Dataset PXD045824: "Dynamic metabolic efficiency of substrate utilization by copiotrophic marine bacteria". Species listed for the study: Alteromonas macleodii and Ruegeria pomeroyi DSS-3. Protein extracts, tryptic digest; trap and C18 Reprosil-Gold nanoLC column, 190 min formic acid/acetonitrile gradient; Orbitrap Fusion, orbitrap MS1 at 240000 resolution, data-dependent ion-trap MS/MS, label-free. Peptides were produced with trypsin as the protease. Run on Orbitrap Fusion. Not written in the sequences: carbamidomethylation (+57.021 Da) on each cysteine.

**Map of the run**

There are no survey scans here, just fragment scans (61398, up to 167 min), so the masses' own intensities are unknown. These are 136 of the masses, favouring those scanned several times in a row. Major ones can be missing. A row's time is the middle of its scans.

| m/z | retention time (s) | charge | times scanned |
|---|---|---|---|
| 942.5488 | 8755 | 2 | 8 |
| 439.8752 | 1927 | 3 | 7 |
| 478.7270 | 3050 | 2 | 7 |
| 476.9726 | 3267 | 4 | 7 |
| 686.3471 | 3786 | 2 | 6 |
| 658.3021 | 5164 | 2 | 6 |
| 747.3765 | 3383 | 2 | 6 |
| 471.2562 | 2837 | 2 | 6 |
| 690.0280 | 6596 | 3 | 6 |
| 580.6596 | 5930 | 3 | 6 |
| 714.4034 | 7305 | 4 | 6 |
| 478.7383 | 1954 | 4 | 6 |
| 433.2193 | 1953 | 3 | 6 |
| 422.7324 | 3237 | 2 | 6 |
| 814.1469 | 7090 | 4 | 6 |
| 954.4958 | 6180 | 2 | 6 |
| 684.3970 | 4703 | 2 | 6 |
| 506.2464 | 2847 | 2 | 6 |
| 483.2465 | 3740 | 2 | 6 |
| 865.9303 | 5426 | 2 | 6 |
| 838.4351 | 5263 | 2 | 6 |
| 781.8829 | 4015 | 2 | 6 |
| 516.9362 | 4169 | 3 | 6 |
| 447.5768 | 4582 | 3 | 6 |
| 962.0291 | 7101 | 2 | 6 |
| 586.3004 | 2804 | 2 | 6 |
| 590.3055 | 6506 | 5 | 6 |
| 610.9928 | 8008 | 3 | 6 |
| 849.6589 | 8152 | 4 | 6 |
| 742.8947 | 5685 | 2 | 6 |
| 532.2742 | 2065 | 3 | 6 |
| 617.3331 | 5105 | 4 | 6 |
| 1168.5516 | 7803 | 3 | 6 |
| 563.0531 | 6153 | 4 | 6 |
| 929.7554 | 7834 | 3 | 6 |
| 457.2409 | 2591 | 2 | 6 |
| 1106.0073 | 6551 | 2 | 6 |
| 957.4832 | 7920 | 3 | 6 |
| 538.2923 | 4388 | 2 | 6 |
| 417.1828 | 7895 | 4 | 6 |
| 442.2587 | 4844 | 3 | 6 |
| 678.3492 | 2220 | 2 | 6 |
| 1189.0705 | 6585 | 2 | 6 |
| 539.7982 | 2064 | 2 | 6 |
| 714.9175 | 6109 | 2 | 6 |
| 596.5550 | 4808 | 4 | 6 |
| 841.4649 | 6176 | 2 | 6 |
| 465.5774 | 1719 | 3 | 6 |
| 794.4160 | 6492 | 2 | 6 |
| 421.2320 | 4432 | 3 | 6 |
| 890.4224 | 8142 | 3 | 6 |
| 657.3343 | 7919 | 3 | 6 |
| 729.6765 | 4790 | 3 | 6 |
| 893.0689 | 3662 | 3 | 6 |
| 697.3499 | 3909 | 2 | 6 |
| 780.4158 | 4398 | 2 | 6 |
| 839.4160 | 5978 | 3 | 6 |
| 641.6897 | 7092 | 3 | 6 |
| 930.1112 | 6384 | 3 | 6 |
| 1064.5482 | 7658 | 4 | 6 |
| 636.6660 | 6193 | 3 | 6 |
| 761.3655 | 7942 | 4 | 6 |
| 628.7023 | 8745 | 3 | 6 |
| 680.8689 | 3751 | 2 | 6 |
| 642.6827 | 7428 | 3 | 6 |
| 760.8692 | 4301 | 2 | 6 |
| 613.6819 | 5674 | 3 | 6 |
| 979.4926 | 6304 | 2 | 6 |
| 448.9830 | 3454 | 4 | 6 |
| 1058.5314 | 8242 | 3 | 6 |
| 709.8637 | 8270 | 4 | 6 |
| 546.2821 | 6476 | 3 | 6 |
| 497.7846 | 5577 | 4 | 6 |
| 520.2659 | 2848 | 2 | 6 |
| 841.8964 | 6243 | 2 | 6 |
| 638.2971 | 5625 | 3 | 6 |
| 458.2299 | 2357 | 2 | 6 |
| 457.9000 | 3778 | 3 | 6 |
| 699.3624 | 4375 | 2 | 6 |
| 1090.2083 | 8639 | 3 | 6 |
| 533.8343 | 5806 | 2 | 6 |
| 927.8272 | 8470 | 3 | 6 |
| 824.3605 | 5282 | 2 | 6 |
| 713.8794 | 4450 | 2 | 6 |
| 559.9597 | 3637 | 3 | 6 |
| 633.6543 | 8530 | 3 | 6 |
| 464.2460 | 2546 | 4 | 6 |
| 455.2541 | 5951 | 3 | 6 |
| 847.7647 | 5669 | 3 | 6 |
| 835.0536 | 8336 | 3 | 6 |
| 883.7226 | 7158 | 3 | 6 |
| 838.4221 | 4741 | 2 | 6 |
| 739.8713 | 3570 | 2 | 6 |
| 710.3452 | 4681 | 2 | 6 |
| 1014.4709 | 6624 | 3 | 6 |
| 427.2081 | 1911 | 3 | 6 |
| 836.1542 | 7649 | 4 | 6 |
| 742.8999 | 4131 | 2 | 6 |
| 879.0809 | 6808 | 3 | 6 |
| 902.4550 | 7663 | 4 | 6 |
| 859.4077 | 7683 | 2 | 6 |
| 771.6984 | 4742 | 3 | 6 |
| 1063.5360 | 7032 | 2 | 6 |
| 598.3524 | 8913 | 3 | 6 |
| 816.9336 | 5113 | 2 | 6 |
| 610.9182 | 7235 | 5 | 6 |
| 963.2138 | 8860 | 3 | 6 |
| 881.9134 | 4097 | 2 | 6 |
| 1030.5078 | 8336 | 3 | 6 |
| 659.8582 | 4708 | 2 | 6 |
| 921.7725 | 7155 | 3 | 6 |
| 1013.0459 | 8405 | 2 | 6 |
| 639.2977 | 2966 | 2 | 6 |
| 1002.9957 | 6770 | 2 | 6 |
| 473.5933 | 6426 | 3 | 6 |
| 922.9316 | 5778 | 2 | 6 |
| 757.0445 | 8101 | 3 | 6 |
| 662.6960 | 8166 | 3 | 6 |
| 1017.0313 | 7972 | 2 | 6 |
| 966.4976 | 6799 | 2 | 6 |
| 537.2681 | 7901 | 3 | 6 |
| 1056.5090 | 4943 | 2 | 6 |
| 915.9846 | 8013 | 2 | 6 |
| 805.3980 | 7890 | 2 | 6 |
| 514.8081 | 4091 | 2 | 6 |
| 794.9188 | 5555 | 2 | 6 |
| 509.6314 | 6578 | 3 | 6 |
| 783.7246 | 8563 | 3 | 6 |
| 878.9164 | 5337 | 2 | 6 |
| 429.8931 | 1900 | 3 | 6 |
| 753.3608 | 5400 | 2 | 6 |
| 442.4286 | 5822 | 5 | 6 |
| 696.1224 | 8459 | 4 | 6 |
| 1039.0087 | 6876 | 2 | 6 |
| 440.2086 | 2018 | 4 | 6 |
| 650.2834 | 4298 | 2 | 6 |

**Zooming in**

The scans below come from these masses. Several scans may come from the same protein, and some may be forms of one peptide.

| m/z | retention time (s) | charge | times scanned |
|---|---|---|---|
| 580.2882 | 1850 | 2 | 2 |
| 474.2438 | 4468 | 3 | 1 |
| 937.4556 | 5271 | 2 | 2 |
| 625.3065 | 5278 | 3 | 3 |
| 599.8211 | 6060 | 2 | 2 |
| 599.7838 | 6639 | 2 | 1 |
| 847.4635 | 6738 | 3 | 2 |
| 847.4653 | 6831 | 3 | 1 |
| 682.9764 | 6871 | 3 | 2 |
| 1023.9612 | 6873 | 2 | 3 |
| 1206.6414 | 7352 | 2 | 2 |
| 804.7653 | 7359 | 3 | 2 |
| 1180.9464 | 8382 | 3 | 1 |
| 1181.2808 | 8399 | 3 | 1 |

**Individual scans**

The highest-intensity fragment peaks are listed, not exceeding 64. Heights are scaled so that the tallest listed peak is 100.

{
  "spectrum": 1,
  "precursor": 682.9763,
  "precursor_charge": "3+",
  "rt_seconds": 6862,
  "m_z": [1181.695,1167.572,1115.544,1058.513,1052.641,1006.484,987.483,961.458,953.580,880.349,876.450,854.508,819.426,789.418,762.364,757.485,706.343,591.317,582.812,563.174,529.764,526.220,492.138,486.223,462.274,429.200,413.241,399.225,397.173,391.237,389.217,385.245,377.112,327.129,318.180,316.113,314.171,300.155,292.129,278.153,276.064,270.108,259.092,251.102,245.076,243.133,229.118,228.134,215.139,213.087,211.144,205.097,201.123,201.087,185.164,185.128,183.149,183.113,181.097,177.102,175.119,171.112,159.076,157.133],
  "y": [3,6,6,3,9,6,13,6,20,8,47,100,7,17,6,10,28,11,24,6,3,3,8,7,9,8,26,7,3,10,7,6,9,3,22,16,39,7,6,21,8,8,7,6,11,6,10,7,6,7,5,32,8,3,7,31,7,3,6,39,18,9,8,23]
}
Top candidate: GFLADCTDYQGLDEALMK
Conf.: near certain
Competing matches: n/a
From: Tyrosine--tRNA ligase (tyrS, Q5LQK5)
Matched peaks:
y2	278.153
y3	391.237
y4	462.274
y5	591.317
y6	706.343
y7	819.426
y8	876.450
y10	1167.572
b2	205.097
b3	318.180
b4	389.217
b8	880.349
y9-NH3	987.483
a2	177.102
int. LAD	300.155
int. EAL	314.171
int. DEA	316.113
int. DCT	377.112
int. LDEA	429.200
int. DCTD	492.138

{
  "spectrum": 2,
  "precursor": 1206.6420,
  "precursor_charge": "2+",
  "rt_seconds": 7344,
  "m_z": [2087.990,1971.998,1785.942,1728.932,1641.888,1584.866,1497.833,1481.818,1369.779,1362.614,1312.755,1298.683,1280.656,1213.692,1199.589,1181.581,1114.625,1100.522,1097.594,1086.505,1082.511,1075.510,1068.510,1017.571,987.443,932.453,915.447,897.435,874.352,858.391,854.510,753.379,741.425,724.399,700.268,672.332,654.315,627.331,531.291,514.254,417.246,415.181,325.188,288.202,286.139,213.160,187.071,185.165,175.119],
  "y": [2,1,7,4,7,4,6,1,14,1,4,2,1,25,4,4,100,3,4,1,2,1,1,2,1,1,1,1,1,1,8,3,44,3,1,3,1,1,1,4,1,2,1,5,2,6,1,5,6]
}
Top candidate: VILDGEGSGSQGVVPYLPLNELR
Conf.: near certain
Competing matches: n/a
From: Protein HflK (SPO1329, Q5LTT3)
Matched peaks:
y1	175.119
y2	288.202
y3	417.246
y4	531.291
y6	741.425
y7	854.510
y8	1017.571
y9	1114.625
y10	1213.692
y11	1312.755
y12	1369.779
y13	1497.833
y14	1584.866
y15	1641.888
y16	1728.932
y17	1785.942
y19	1971.998
b2	213.160
b6	627.331
b10	915.447
b12	1100.522
b13	1199.589
y4-NH3	514.254
y6-NH3	724.399
y9-NH3	1097.594
b8-H2O	753.379
b10-H2O	897.435
b12-H2O	1082.511
b13-H2O	1181.581
b14-H2O	1280.656
a2	185.165
int. GE	187.071
int. LDG	286.139
int. PLN	325.188
int. LDGE	415.181

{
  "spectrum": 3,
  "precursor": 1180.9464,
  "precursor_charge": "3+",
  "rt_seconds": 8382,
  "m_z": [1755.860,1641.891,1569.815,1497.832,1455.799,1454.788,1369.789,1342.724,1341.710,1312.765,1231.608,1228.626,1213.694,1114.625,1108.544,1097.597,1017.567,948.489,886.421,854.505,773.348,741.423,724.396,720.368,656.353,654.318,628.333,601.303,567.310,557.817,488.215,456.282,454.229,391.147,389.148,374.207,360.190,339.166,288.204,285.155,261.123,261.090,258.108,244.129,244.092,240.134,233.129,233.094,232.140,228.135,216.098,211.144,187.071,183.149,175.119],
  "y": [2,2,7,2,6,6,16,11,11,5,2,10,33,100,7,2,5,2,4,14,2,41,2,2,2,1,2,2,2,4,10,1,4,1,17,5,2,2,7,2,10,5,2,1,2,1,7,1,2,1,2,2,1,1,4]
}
Compared with scan 2, this peptide measures about 1128.55 Da heavier. Shared peaks include that scan's y7, y8, y9, y10, y11, y12, y13 and y15. Shifted by that mass: that scan's b2 to 1341.710 (b12 here), b6 to 1755.860 (b16 here).
Top candidate: MEQVLGDIDKVILDGEGSGSQGVVPYLPLNELR
Conf.: likely
Competing matches: MEQVLGDIDKVILDSDGAGSQGVVPYLPLNELR [long shot]
More than one sequence is compatible with the scan.
From: Protein HflK (SPO1329, Q5LTT3), if the peptide is right
Matched peaks, taking the likeliest candidate:
y1	175.119
y2	288.204
y6	741.423
y7	854.505
y8	1017.567
y9	1114.625
y9^2	557.817
y10	1213.694
y11	1312.765
y12	1369.789
y13	1497.832
y15	1641.891
b2	261.090
b3	389.148
b4	488.215
b5	601.303
b7	773.348
b8	886.421
b11	1228.626
b12	1341.710
b13	1454.788
b14	1569.815
b16	1755.860
y6-NH3	724.396
y9-NH3	1097.597
a2	233.094
int. LP-CO	183.149
int. GE	187.071
int. LP	211.144
int. SQ	216.098
int. QV	228.135
int. PY-CO	233.129
int. NE	244.092
int. DK	244.129
int. EQ	258.108
int. PY	261.123
int. QGV	285.155
int. VPY	360.190
int. PYL	374.207
int. PLNE	454.229
int. IDKV	456.282
int. PLNEL	567.310
b12 13C	1342.724
b13 13C	1455.799

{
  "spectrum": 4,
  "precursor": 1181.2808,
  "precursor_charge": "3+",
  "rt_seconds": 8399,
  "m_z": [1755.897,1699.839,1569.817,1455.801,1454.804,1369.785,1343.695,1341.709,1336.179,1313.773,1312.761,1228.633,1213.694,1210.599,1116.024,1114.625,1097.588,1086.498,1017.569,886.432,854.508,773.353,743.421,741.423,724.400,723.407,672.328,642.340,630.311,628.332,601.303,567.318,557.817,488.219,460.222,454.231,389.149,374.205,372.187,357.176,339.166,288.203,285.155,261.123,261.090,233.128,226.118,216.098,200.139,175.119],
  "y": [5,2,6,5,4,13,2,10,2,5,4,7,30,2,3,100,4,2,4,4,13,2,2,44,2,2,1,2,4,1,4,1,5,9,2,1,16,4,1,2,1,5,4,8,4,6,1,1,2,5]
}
Top candidate: MEQVLGDIDKVILDGEGSGSQGVVPYLPLNELR picked at isotope +1
Conf.: very likely
Competing matches: MEQVLGDIDKVILDSDGAGSQGVVPYLPLNELR picked at isotope +1 [long shot]
More than one sequence is compatible with the scan.
From: Protein HflK (SPO1329, Q5LTT3)
Matched peaks, taking the likeliest candidate:
y1	175.119
y2	288.203
y6	741.423
y7	854.508
y8	1017.569
y9	1114.625
y9^2	557.817
y10	1213.694
y11	1312.761
y12	1369.785
b2	261.090
b3	389.149
b4	488.219
b5	601.303
b7	773.353
b8	886.432
b11	1228.633
b12	1341.709
b13	1454.804
b14	1569.817
b16	1755.897
y6-H2O	723.407
y6-NH3	724.400
a4	460.222
int. SQ	216.098
int. PY-CO	233.128
int. PY	261.123
int. QGV	285.155
int. EQV-H2O	339.166
int. EQV	357.176
int. SQGV	372.187
int. PYL	374.205
int. PLNE	454.231
int. PLNEL	567.318
y11 13C	1313.773
b13 13C	1455.801

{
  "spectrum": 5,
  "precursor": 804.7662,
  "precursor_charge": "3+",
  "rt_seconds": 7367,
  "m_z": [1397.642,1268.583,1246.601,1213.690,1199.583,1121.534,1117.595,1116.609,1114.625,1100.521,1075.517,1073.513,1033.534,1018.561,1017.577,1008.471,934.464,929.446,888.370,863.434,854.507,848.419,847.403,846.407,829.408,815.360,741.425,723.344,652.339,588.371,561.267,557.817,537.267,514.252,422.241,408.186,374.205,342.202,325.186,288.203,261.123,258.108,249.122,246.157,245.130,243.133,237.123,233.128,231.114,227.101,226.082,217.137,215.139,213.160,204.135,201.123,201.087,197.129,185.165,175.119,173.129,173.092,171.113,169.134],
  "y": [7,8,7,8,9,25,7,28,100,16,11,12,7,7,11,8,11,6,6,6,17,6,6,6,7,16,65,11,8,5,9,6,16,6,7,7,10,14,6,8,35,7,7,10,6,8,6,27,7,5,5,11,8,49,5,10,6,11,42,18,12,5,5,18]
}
Top candidate: VILDGEGSGSQGVVPYLPLNELR
Conf.: toss-up
Competing matches: VILDSDGAGSQGVVPYLPLNELR [toss-up]
More than one sequence is compatible with the scan.
From: Protein HflK (SPO1329, Q5LTT3), if the peptide is right
Matched peaks, taking the likeliest candidate:
y1	175.119
y2	288.203
y6	741.425
y7	854.507
y8	1017.577
y9	1114.625
y9^2	557.817
y10	1213.690
b2	213.160
b12	1100.521
b13	1199.583
a2	185.165
int. VP-CO	169.134
int. VP	197.129
int. EL-CO	215.139
int. PY-CO	233.128
int. EL	243.133
int. PY	261.123
int. PLN	325.186
int. ILD	342.202
int. PYL	374.205

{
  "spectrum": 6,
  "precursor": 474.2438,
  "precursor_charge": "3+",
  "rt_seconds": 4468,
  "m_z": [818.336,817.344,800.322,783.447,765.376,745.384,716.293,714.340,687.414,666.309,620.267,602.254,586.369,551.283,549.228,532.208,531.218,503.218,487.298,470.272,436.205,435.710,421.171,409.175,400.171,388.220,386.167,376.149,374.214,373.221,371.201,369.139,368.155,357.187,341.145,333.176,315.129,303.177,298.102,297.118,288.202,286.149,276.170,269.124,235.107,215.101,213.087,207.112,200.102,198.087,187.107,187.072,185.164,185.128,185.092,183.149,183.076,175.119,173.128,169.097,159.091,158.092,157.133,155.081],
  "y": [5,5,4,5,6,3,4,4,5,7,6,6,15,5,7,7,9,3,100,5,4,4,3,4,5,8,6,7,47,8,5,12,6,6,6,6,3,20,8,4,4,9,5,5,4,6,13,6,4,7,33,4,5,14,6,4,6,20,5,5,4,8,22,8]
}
Top candidate: QADAYANTVLAGAR
Conf.: near certain
Competing matches: n/a
From: Protein HflK (SPO1329, Q5LTT3)
Matched peaks:
y1	175.119
y3	303.177
y4	374.214
y5	487.298
y6	586.369
y7	687.414
b2	200.102
b3	315.129
b4	386.167
b5	549.228
b6	620.267
y1-NH3	158.092
y3-NH3	286.149
y4-NH3	357.187
y5-NH3	470.272
y8-H2O	783.447
b2-NH3	183.076
b3-H2O	297.118
b3-NH3	298.102
b4-H2O	368.155
b4-NH3	369.139
b5-H2O	531.218
b5-NH3	532.208
b6-H2O	602.254
b7-H2O	716.293
b8-H2O	817.344
b8-NH3	818.336
int. LA-CO	157.133
int. LA	185.128
int. AD	187.072
int. AY-CO	207.112
int. AY	235.107
int. ADAY	421.171

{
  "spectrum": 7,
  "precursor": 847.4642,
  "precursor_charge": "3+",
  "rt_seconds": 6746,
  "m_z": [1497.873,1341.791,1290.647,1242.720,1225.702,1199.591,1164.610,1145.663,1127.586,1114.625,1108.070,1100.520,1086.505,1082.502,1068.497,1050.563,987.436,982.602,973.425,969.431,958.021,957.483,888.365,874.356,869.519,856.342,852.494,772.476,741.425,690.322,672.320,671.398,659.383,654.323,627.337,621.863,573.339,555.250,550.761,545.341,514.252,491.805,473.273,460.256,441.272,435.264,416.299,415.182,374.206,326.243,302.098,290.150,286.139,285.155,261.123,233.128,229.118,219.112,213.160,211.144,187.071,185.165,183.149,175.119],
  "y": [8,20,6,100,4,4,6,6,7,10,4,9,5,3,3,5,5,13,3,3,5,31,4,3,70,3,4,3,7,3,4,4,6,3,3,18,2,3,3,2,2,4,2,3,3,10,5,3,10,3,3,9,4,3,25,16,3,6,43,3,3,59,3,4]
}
Compared with scan 2, this peptide measures about 128.10 Da heavier. Shared peaks include that scan's b2, b6, b12 and b13. Moved by the same mass: that scan's y2 to 416.299 (y3 here), y3 to 545.341 (y4 here), y4 to 659.383 (y5 here), y6 to 869.519 (y7 here), y7 to 982.602 (y8 here).
Top candidate: VILDGEGSGSQGVVPYLPLNELRK
Conf.: very likely
Competing matches: VILDSDGAGSQGVVPYLPLNELRK [long shot]
More than one sequence is compatible with the scan.
From: Protein HflK (SPO1329, Q5LTT3)
Matched peaks, taking the likeliest candidate:
y3	416.299
y4	545.341
y5	659.383
y6	772.476
y7	869.519
y7^2	435.264
y8	982.602
y8^2	491.805
y9	1145.663
y9^2	573.339
y10	1242.720
y10^2	621.863
y11	1341.791
y11^2	671.398
y13	1497.873
y20^2	1050.563
y21^2	1108.070
y22^2	1164.610
b2	213.160
b3	326.243
b4	441.272
b6	627.337
b12	1100.520
b13	1199.591
y7-NH3	852.494
y10-NH3	1225.702
b12-H2O	1082.502
a2	185.165
int. LP-CO	183.149
int. GE	187.071
int. LP	211.144
int. LD	229.118
int. PY-CO	233.128
int. PY	261.123
int. QGV	285.155
int. LDG	286.139
int. DGE	302.098
int. PYL	374.206
int. LDGE	415.182
int. VPYL	473.273
Probable co-eluting peptide: FAALYGLPAVSPMAER/2 at m/z 846.94, with y1 175.119, b2 219.112, b3 290.150, y6 690.322, y9 957.483, y11 1127.586, y12 1290.647

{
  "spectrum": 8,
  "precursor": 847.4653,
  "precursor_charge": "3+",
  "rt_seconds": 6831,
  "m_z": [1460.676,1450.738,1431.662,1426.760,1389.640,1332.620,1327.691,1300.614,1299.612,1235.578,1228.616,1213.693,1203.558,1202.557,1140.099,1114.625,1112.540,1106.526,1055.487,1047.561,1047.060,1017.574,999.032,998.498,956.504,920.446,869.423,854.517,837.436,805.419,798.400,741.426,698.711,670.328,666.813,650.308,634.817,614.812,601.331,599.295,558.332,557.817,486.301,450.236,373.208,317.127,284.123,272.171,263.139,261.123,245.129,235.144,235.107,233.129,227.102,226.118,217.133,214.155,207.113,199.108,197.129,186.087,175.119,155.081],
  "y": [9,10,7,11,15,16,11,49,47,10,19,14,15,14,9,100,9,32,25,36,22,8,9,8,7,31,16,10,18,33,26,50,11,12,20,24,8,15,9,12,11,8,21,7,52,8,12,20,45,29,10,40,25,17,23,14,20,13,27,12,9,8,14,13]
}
Relative to scan 2, this peptide measures about 128.10 Da heavier. Recurring here: that scan's y1, y6, y7, y8, y9 and y10. Shifted by that mass: scan 2's b12 to 1228.616 (b13 here), b13 to 1327.691 (b14 here).
Top candidate: KVILDGEGSGSQGVVPYLPLNELR
Conf.: very likely
Competing matches: n/a
From: Protein HflK (SPO1329, Q5LTT3)
Matched peaks:
y1	175.119
y6	741.426
y7	854.517
y8	1017.574
y9	1114.625
y9^2	557.817
y10	1213.693
b10	956.504
b13	1228.616
b13^2	614.812
b14	1327.691
b15	1426.760

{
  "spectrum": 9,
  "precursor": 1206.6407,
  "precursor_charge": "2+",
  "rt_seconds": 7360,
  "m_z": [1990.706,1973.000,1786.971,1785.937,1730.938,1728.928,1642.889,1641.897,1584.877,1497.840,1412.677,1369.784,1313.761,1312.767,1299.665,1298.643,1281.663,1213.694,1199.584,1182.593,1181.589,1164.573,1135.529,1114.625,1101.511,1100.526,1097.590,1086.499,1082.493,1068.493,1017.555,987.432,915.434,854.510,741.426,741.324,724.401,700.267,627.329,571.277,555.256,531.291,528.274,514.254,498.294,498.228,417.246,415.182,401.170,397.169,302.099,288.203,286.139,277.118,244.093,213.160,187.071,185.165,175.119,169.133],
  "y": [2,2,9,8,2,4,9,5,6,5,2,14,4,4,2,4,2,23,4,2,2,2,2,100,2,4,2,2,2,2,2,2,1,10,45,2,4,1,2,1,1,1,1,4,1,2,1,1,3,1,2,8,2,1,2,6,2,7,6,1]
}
The same precursor as scan 2 and at about the same time. The peaks in common include scan 2's y10, y11, y12, y13, y14, y15, y16 and y17.
Top candidate: VILDGEGSGSQGVVPYLPLNELR
Conf.: near certain
Competing matches: n/a
From: Protein HflK (SPO1329, Q5LTT3)
Matched peaks:
y1	175.119
y2	288.203
y3	417.246
y4	531.291
y6	741.426
y7	854.510
y9	1114.625
y10	1213.694
y11	1312.767
y12	1369.784
y13	1497.840
y14	1584.877
y15	1641.897
y16	1728.928
y17	1785.937
b2	213.160
b5	498.294
b6	627.329
b10	915.434
b12	1100.526
b13	1199.584
y6-NH3	724.401
y9-NH3	1097.590
b13-H2O	1181.589
a2	185.165
int. GE	187.071
int. NE	244.093
int. LDG	286.139
int. DGE	302.099
int. LDGE	415.182
b13-H2O 13C	1182.593
y11 13C	1313.761
y15 13C	1642.889

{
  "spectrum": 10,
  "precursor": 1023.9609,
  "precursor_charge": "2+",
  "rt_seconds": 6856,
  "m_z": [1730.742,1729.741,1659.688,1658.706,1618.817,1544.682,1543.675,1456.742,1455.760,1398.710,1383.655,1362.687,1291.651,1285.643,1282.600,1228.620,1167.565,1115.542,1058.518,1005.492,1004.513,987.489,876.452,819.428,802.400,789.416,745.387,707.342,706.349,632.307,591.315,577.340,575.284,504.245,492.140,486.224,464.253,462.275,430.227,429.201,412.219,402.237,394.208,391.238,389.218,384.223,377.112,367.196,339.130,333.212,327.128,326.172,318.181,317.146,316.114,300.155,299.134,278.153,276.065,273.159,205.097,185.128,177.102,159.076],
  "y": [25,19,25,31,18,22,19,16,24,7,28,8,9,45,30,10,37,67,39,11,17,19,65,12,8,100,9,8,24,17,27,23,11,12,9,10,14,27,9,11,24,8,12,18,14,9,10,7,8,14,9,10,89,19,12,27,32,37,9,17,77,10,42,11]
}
The same neutral mass as scan 1, at another charge and at about the same time. Shared peaks include that scan's y2, y3, y4, y5, y6, y7, y8 and y10.
Top candidate: GFLADCTDYQGLDEALMK
Conf.: near certain
Competing matches: n/a
From: Tyrosine--tRNA ligase (tyrS, Q5LQK5)
Matched peaks:
y2	278.153
y3	391.238
y4	462.275
y5	591.315
y6	706.349
y7	819.428
y8	876.452
y9	1004.513
y10	1167.565
y11	1282.600
y12	1383.655
y13	1543.675
y14	1658.706
y15	1729.741
b2	205.097
b3	318.181
b4	389.218
b5	504.245
y7-NH3	802.400
y9-NH3	987.489
y10-H2O^2	575.284
a2	177.102
int. LA	185.128
int. DC	276.065
int. LAD	300.155
int. DEA	316.114
int. DCT	377.112
int. LDEA	429.201
int. DCTD	492.140
y13 13C	1544.682
y15 13C	1730.742
Probable co-eluting peptide: SAGTIYGLGLGPGDPDLMSVK/2 at m/z 1024.52, with b2 159.076, b4 317.146, y3 333.212, b5 430.227, y4 464.253, y5 577.340, y7 789.416, y10 1058.518, y11 1115.542, y12 1228.620, y13 1285.643, y15 1455.760, y16 1618.817

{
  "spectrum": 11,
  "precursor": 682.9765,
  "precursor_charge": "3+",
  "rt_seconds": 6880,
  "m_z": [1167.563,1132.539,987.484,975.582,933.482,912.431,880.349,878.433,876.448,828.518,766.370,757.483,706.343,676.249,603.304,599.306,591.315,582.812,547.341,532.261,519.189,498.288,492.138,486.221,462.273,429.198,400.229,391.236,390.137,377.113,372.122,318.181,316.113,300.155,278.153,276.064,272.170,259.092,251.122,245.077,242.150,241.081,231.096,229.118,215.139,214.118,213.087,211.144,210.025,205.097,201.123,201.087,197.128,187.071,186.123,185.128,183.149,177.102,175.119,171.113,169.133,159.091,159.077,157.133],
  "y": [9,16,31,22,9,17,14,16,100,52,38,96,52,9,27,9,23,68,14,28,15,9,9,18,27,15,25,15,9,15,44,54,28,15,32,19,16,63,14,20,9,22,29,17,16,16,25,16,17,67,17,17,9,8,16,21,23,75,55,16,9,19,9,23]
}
The same neutral mass as scan 10, at another charge and at about the same time. Recurring here: that scan's b3, y2, y3, y4, y5, y6, y8 and y10.
Top candidate: GFLADCTDYQGLDEALMK
Conf.: near certain
Competing matches: n/a
From: Tyrosine--tRNA ligase (tyrS, Q5LQK5)
Matched peaks:
y2	278.153
y3	391.236
y4	462.273
y5	591.315
y6	706.343
y8	876.448
y10	1167.563
b2	205.097
b3	318.181
b8	880.349
y9-NH3	987.484
a2	177.102
int. LAD	300.155
int. DEA	316.113
int. DCT	377.113
int. LDEA	429.198
int. DCTD	492.138

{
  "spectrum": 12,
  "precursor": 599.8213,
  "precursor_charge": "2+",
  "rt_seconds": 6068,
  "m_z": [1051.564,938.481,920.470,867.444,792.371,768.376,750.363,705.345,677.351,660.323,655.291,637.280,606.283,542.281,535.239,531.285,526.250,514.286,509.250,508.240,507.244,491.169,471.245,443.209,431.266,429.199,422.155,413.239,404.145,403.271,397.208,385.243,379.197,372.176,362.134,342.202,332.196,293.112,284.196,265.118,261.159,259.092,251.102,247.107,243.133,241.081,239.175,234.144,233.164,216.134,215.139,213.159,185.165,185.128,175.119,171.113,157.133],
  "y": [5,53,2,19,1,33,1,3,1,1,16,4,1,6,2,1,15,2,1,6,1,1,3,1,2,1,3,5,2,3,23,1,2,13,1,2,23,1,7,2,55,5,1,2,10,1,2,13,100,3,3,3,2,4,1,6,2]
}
Top candidate: FLAVLEEYSK
Conf.: near certain
Competing matches: n/a
From: Protein HflK (SPO1329, Q5LTT3)
Matched peaks:
y2	234.144
y3	397.208
y4	526.250
y5	655.291
y6	768.376
y7	867.444
y8	938.481
y9	1051.564
b2	261.159
b3	332.196
b4	431.266
y2-H2O	216.134
y3-H2O	379.197
y4-H2O	508.240
y5-H2O	637.280
y6-H2O	750.363
y8-H2O	920.470
a2	233.164
a4	403.271
int. LA-CO	157.133
int. AV	171.113
int. LA	185.128
int. VL-CO	185.165
int. VL	213.159
int. LE-CO	215.139
int. EE-H2O	241.081
int. LE	243.133
int. YS	251.102
int. EE	259.092
int. EY-CO	265.118
int. LAV	284.196
int. EY	293.112
int. VLE	342.202
int. LEE	372.176
int. EEY-H2O	404.145
int. AVLE	413.239
int. EEY	422.155
int. VLEE	471.245
int. LEEY	535.239

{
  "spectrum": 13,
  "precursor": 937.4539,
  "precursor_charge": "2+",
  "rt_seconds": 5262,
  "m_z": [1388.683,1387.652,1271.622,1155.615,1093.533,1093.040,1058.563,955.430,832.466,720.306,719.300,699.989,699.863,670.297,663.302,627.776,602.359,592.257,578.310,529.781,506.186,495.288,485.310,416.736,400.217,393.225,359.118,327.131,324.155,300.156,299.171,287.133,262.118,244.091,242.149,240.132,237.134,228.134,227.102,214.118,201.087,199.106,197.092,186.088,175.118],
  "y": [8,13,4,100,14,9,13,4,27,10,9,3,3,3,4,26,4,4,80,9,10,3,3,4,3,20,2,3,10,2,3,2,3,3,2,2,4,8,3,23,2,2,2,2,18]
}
Top candidate: VNFDGADPPEPVKDAFR
Conf.: very likely
Competing matches: n/a
From: Protein HflK (SPO1329, Q5LTT3)
Matched peaks:
y1	175.118
y3	393.225
y7	832.466
y9	1058.563
y9^2	529.781
y10	1155.615
y10^2	578.310
b2	214.118
b7	719.300
b2-NH3	197.092
int. PE-CO	199.106
int. PE	227.102
int. DGA	244.091
int. NF	262.118
int. PPE	324.155
int. DGAD	359.118

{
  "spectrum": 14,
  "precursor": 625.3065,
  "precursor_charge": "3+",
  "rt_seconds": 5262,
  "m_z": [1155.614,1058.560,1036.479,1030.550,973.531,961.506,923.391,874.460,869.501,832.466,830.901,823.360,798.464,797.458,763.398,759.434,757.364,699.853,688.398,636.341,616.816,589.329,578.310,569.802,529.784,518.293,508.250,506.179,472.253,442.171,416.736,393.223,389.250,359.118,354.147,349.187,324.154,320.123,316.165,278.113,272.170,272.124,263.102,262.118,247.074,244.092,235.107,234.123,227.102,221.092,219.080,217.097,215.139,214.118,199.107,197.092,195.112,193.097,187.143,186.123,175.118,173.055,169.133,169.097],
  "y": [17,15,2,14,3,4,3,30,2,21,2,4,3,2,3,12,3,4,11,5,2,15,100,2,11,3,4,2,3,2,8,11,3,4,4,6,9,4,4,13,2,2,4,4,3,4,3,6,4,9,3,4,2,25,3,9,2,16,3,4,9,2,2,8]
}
The same neutral mass as scan 13, at another charge and at about the same time. Recurring here: that scan's b2, y1, y3, y7, y9, y9^2, y10 and y10^2.
Top candidate: VNFDGADPPEPVKDAFR
Conf.: near certain
Competing matches: n/a
From: Protein HflK (SPO1329, Q5LTT3)
Matched peaks:
y1	175.118
y3	393.223
y4	508.250
y5	636.341
y7	832.466
y7^2	416.736
y8	961.506
y9	1058.560
y9^2	529.784
y10	1155.614
y10^2	578.310
y13^2	699.853
y14^2	757.364
y15^2	830.901
b2	214.118
y8-H2O^2	472.253
y10-NH3^2	569.802
b2-NH3	197.092
a2	186.123
int. DG	173.055
int. PP	195.112
int. PE-CO	199.107
int. PE	227.102
int. NF-CO	234.123
int. FD-CO	235.107
int. DGA	244.092
int. NF	262.118
int. FD	263.102
int. FDG	320.123
int. PPE	324.154
int. DGAD	359.118
Probable co-eluting peptide: GYGVDAVAETLR/2 at m/z 625.82, with b2 221.092, b3 278.113, y3 389.250, y4 518.293, y5 589.329, y6 688.398, y7 759.434, y8 874.460, y9 973.531, y10 1030.550

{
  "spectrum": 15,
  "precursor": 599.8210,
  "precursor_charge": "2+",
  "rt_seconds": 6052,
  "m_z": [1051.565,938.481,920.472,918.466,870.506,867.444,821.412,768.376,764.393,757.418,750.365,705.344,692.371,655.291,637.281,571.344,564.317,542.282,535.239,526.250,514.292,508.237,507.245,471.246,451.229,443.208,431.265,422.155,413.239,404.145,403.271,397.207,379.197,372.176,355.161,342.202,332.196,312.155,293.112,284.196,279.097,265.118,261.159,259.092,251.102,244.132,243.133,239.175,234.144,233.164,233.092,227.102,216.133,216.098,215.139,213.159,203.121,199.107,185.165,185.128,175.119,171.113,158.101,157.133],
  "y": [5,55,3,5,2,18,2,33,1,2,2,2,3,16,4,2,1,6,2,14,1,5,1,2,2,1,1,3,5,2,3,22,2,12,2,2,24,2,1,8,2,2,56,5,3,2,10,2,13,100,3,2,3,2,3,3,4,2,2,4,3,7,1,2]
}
Same precursor as scan 12 and at about the same time. The peaks in common include scan 12's y2, y3, y4, y5, y6, y7, y8 and y9.
Top candidate: FLAVLEEYSK
Conf.: near certain
Competing matches: n/a
From: Protein HflK (SPO1329, Q5LTT3)
Matched peaks:
y2	234.144
y3	397.207
y4	526.250
y5	655.291
y6	768.376
y7	867.444
y8	938.481
y9	1051.565
b2	261.159
b3	332.196
b4	431.265
y2-H2O	216.133
y3-H2O	379.197
y4-H2O	508.237
y5-H2O	637.281
y6-H2O	750.365
y8-H2O	920.472
a2	233.164
a4	403.271
int. LA-CO	157.133
int. AV	171.113
int. LA	185.128
int. VL-CO	185.165
int. VL	213.159
int. LE-CO	215.139
int. YS-H2O	233.092
int. LE	243.133
int. YS	251.102
int. EE	259.092
int. EY-CO	265.118
int. LAV	284.196
int. EY	293.112
int. VLE	342.202
int. LEE	372.176
int. EEY-H2O	404.145
int. AVLE	413.239
int. EEY	422.155
int. VLEE	471.246
int. LEEY	535.239

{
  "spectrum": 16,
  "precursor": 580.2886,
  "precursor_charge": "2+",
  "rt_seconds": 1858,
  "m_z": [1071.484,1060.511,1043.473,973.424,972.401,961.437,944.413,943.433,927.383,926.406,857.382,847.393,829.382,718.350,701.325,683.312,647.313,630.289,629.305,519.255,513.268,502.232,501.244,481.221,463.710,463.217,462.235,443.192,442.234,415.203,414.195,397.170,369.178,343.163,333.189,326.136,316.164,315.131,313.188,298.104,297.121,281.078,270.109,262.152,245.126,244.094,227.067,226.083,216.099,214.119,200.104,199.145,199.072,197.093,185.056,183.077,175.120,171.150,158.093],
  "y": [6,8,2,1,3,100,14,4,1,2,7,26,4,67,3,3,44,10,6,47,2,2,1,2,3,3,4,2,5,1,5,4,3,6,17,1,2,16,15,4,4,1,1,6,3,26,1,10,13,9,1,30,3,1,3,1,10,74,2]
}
Top candidate: VVNEAQGEASR
Conf.: near certain
Competing matches: n/a
From: Protein HflK (SPO1329, Q5LTT3)
Matched peaks:
y1	175.120
y2	262.152
y3	333.189
y4	462.235
y5	519.255
y6	647.313
y7	718.350
y8	847.393
y9	961.437
y9^2	481.221
y10	1060.511
b2	199.145
b3	313.188
b4	442.234
b5	513.268
y1-NH3	158.093
y2-NH3	245.126
y3-NH3	316.164
y5-H2O	501.244
y5-NH3	502.232
y6-H2O	629.305
y6-NH3	630.289
y7-NH3	701.325
y8-H2O	829.382
y9-H2O	943.433
y9-NH3	944.413
y10-NH3	1043.473
a2	171.150
int. AQ	200.104
int. VN	214.119
int. NE-CO	216.099
int. NE-H2O	226.083
int. NE	244.094
int. NEA-H2O	297.121
int. NEA	315.131
int. VNE	343.163
int. NEAQ	443.192

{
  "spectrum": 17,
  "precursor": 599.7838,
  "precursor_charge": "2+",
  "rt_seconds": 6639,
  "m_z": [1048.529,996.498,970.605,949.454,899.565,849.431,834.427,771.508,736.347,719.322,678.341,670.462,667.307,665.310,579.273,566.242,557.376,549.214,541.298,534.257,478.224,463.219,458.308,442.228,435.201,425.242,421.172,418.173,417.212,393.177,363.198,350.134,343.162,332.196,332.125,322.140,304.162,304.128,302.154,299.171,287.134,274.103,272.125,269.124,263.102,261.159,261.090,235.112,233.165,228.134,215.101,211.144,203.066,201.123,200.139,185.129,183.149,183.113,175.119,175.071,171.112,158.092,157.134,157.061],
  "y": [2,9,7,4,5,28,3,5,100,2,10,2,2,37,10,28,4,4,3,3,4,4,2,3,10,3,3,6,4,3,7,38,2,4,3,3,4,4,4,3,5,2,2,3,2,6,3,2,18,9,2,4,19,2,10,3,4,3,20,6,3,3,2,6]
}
Top candidate: SDFIAVMMER
Conf.: near certain
Competing matches: n/a
From: Tyrosine--tRNA ligase (tyrS, Q5LQK5)
Matched peaks:
y1	175.119
y2	304.162
y3	435.201
y4	566.242
y5	665.310
y6	736.347
y7	849.431
y8	996.498
b2	203.066
b3	350.134
b4	463.219
b5	534.257
y1-NH3	158.092
y2-NH3	287.134
y3-NH3	418.173
y4-NH3	549.214
y6-NH3	719.322
b3-H2O	332.125
a2	175.071
a3	322.140
int. IA-CO	157.134
int. AV	171.112
int. IA	185.129
int. FI-CO	233.165
int. ME	261.090
int. FI	261.159
int. DF	263.102
int. AVM	302.154
int. FIA	332.196

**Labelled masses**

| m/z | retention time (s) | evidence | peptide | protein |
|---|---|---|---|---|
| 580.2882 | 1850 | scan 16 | VVNEAQGEASR | Protein HflK (Q5LTT3) |
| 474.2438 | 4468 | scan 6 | QADAYANTVLAGAR | Protein HflK (Q5LTT3) |
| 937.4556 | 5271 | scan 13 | VNFDGADPPEPVKDAFR | Protein HflK (Q5LTT3) |
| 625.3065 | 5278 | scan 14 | VNFDGADPPEPVKDAFR | Protein HflK (Q5LTT3) |
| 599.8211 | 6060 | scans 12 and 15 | FLAVLEEYSK | Protein HflK (Q5LTT3) |
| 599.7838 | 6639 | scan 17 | SDFIAVMMER | tyrS |
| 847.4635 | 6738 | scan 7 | VILDGEGSGSQGVVPYLPLNELRK | Protein HflK (Q5LTT3) |
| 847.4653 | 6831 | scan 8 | KVILDGEGSGSQGVVPYLPLNELR | Protein HflK (Q5LTT3) |
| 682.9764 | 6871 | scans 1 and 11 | GFLADCTDYQGLDEALMK | tyrS |
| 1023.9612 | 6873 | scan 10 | GFLADCTDYQGLDEALMK | tyrS |
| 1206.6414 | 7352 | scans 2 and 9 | VILDGEGSGSQGVVPYLPLNELR | Protein HflK (Q5LTT3) |
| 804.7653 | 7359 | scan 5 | VILDGEGSGSQGVVPYLPLNELR (only a guess) | Protein HflK (Q5LTT3), if the peptide is right |
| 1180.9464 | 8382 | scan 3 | MEQVLGDIDKVILDGEGSGSQGVVPYLPLNELR (uncertain) | Protein HflK (Q5LTT3), if the peptide is right |
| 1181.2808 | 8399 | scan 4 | MEQVLGDIDKVILDGEGSGSQGVVPYLPLNELR picked at isotope +1 | Protein HflK (Q5LTT3) |

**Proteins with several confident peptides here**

- Scans 1, 10, 11 and 17: 2 peptides of Tyrosine--tRNA ligase (tyrS, Q5LQK5). These scans cover residues 7-34 of its 415 residues.
- Scans 2, 4, 6, 7, 8, 9, 12, 13, 14, 15 and 16: 8 peptides of Protein HflK (SPO1329, Q5LTT3). These scans cover residues 248-264, 279-292, 309-329 and 343-376 of its 383 residues. Scans 3 and 5 may belong here too.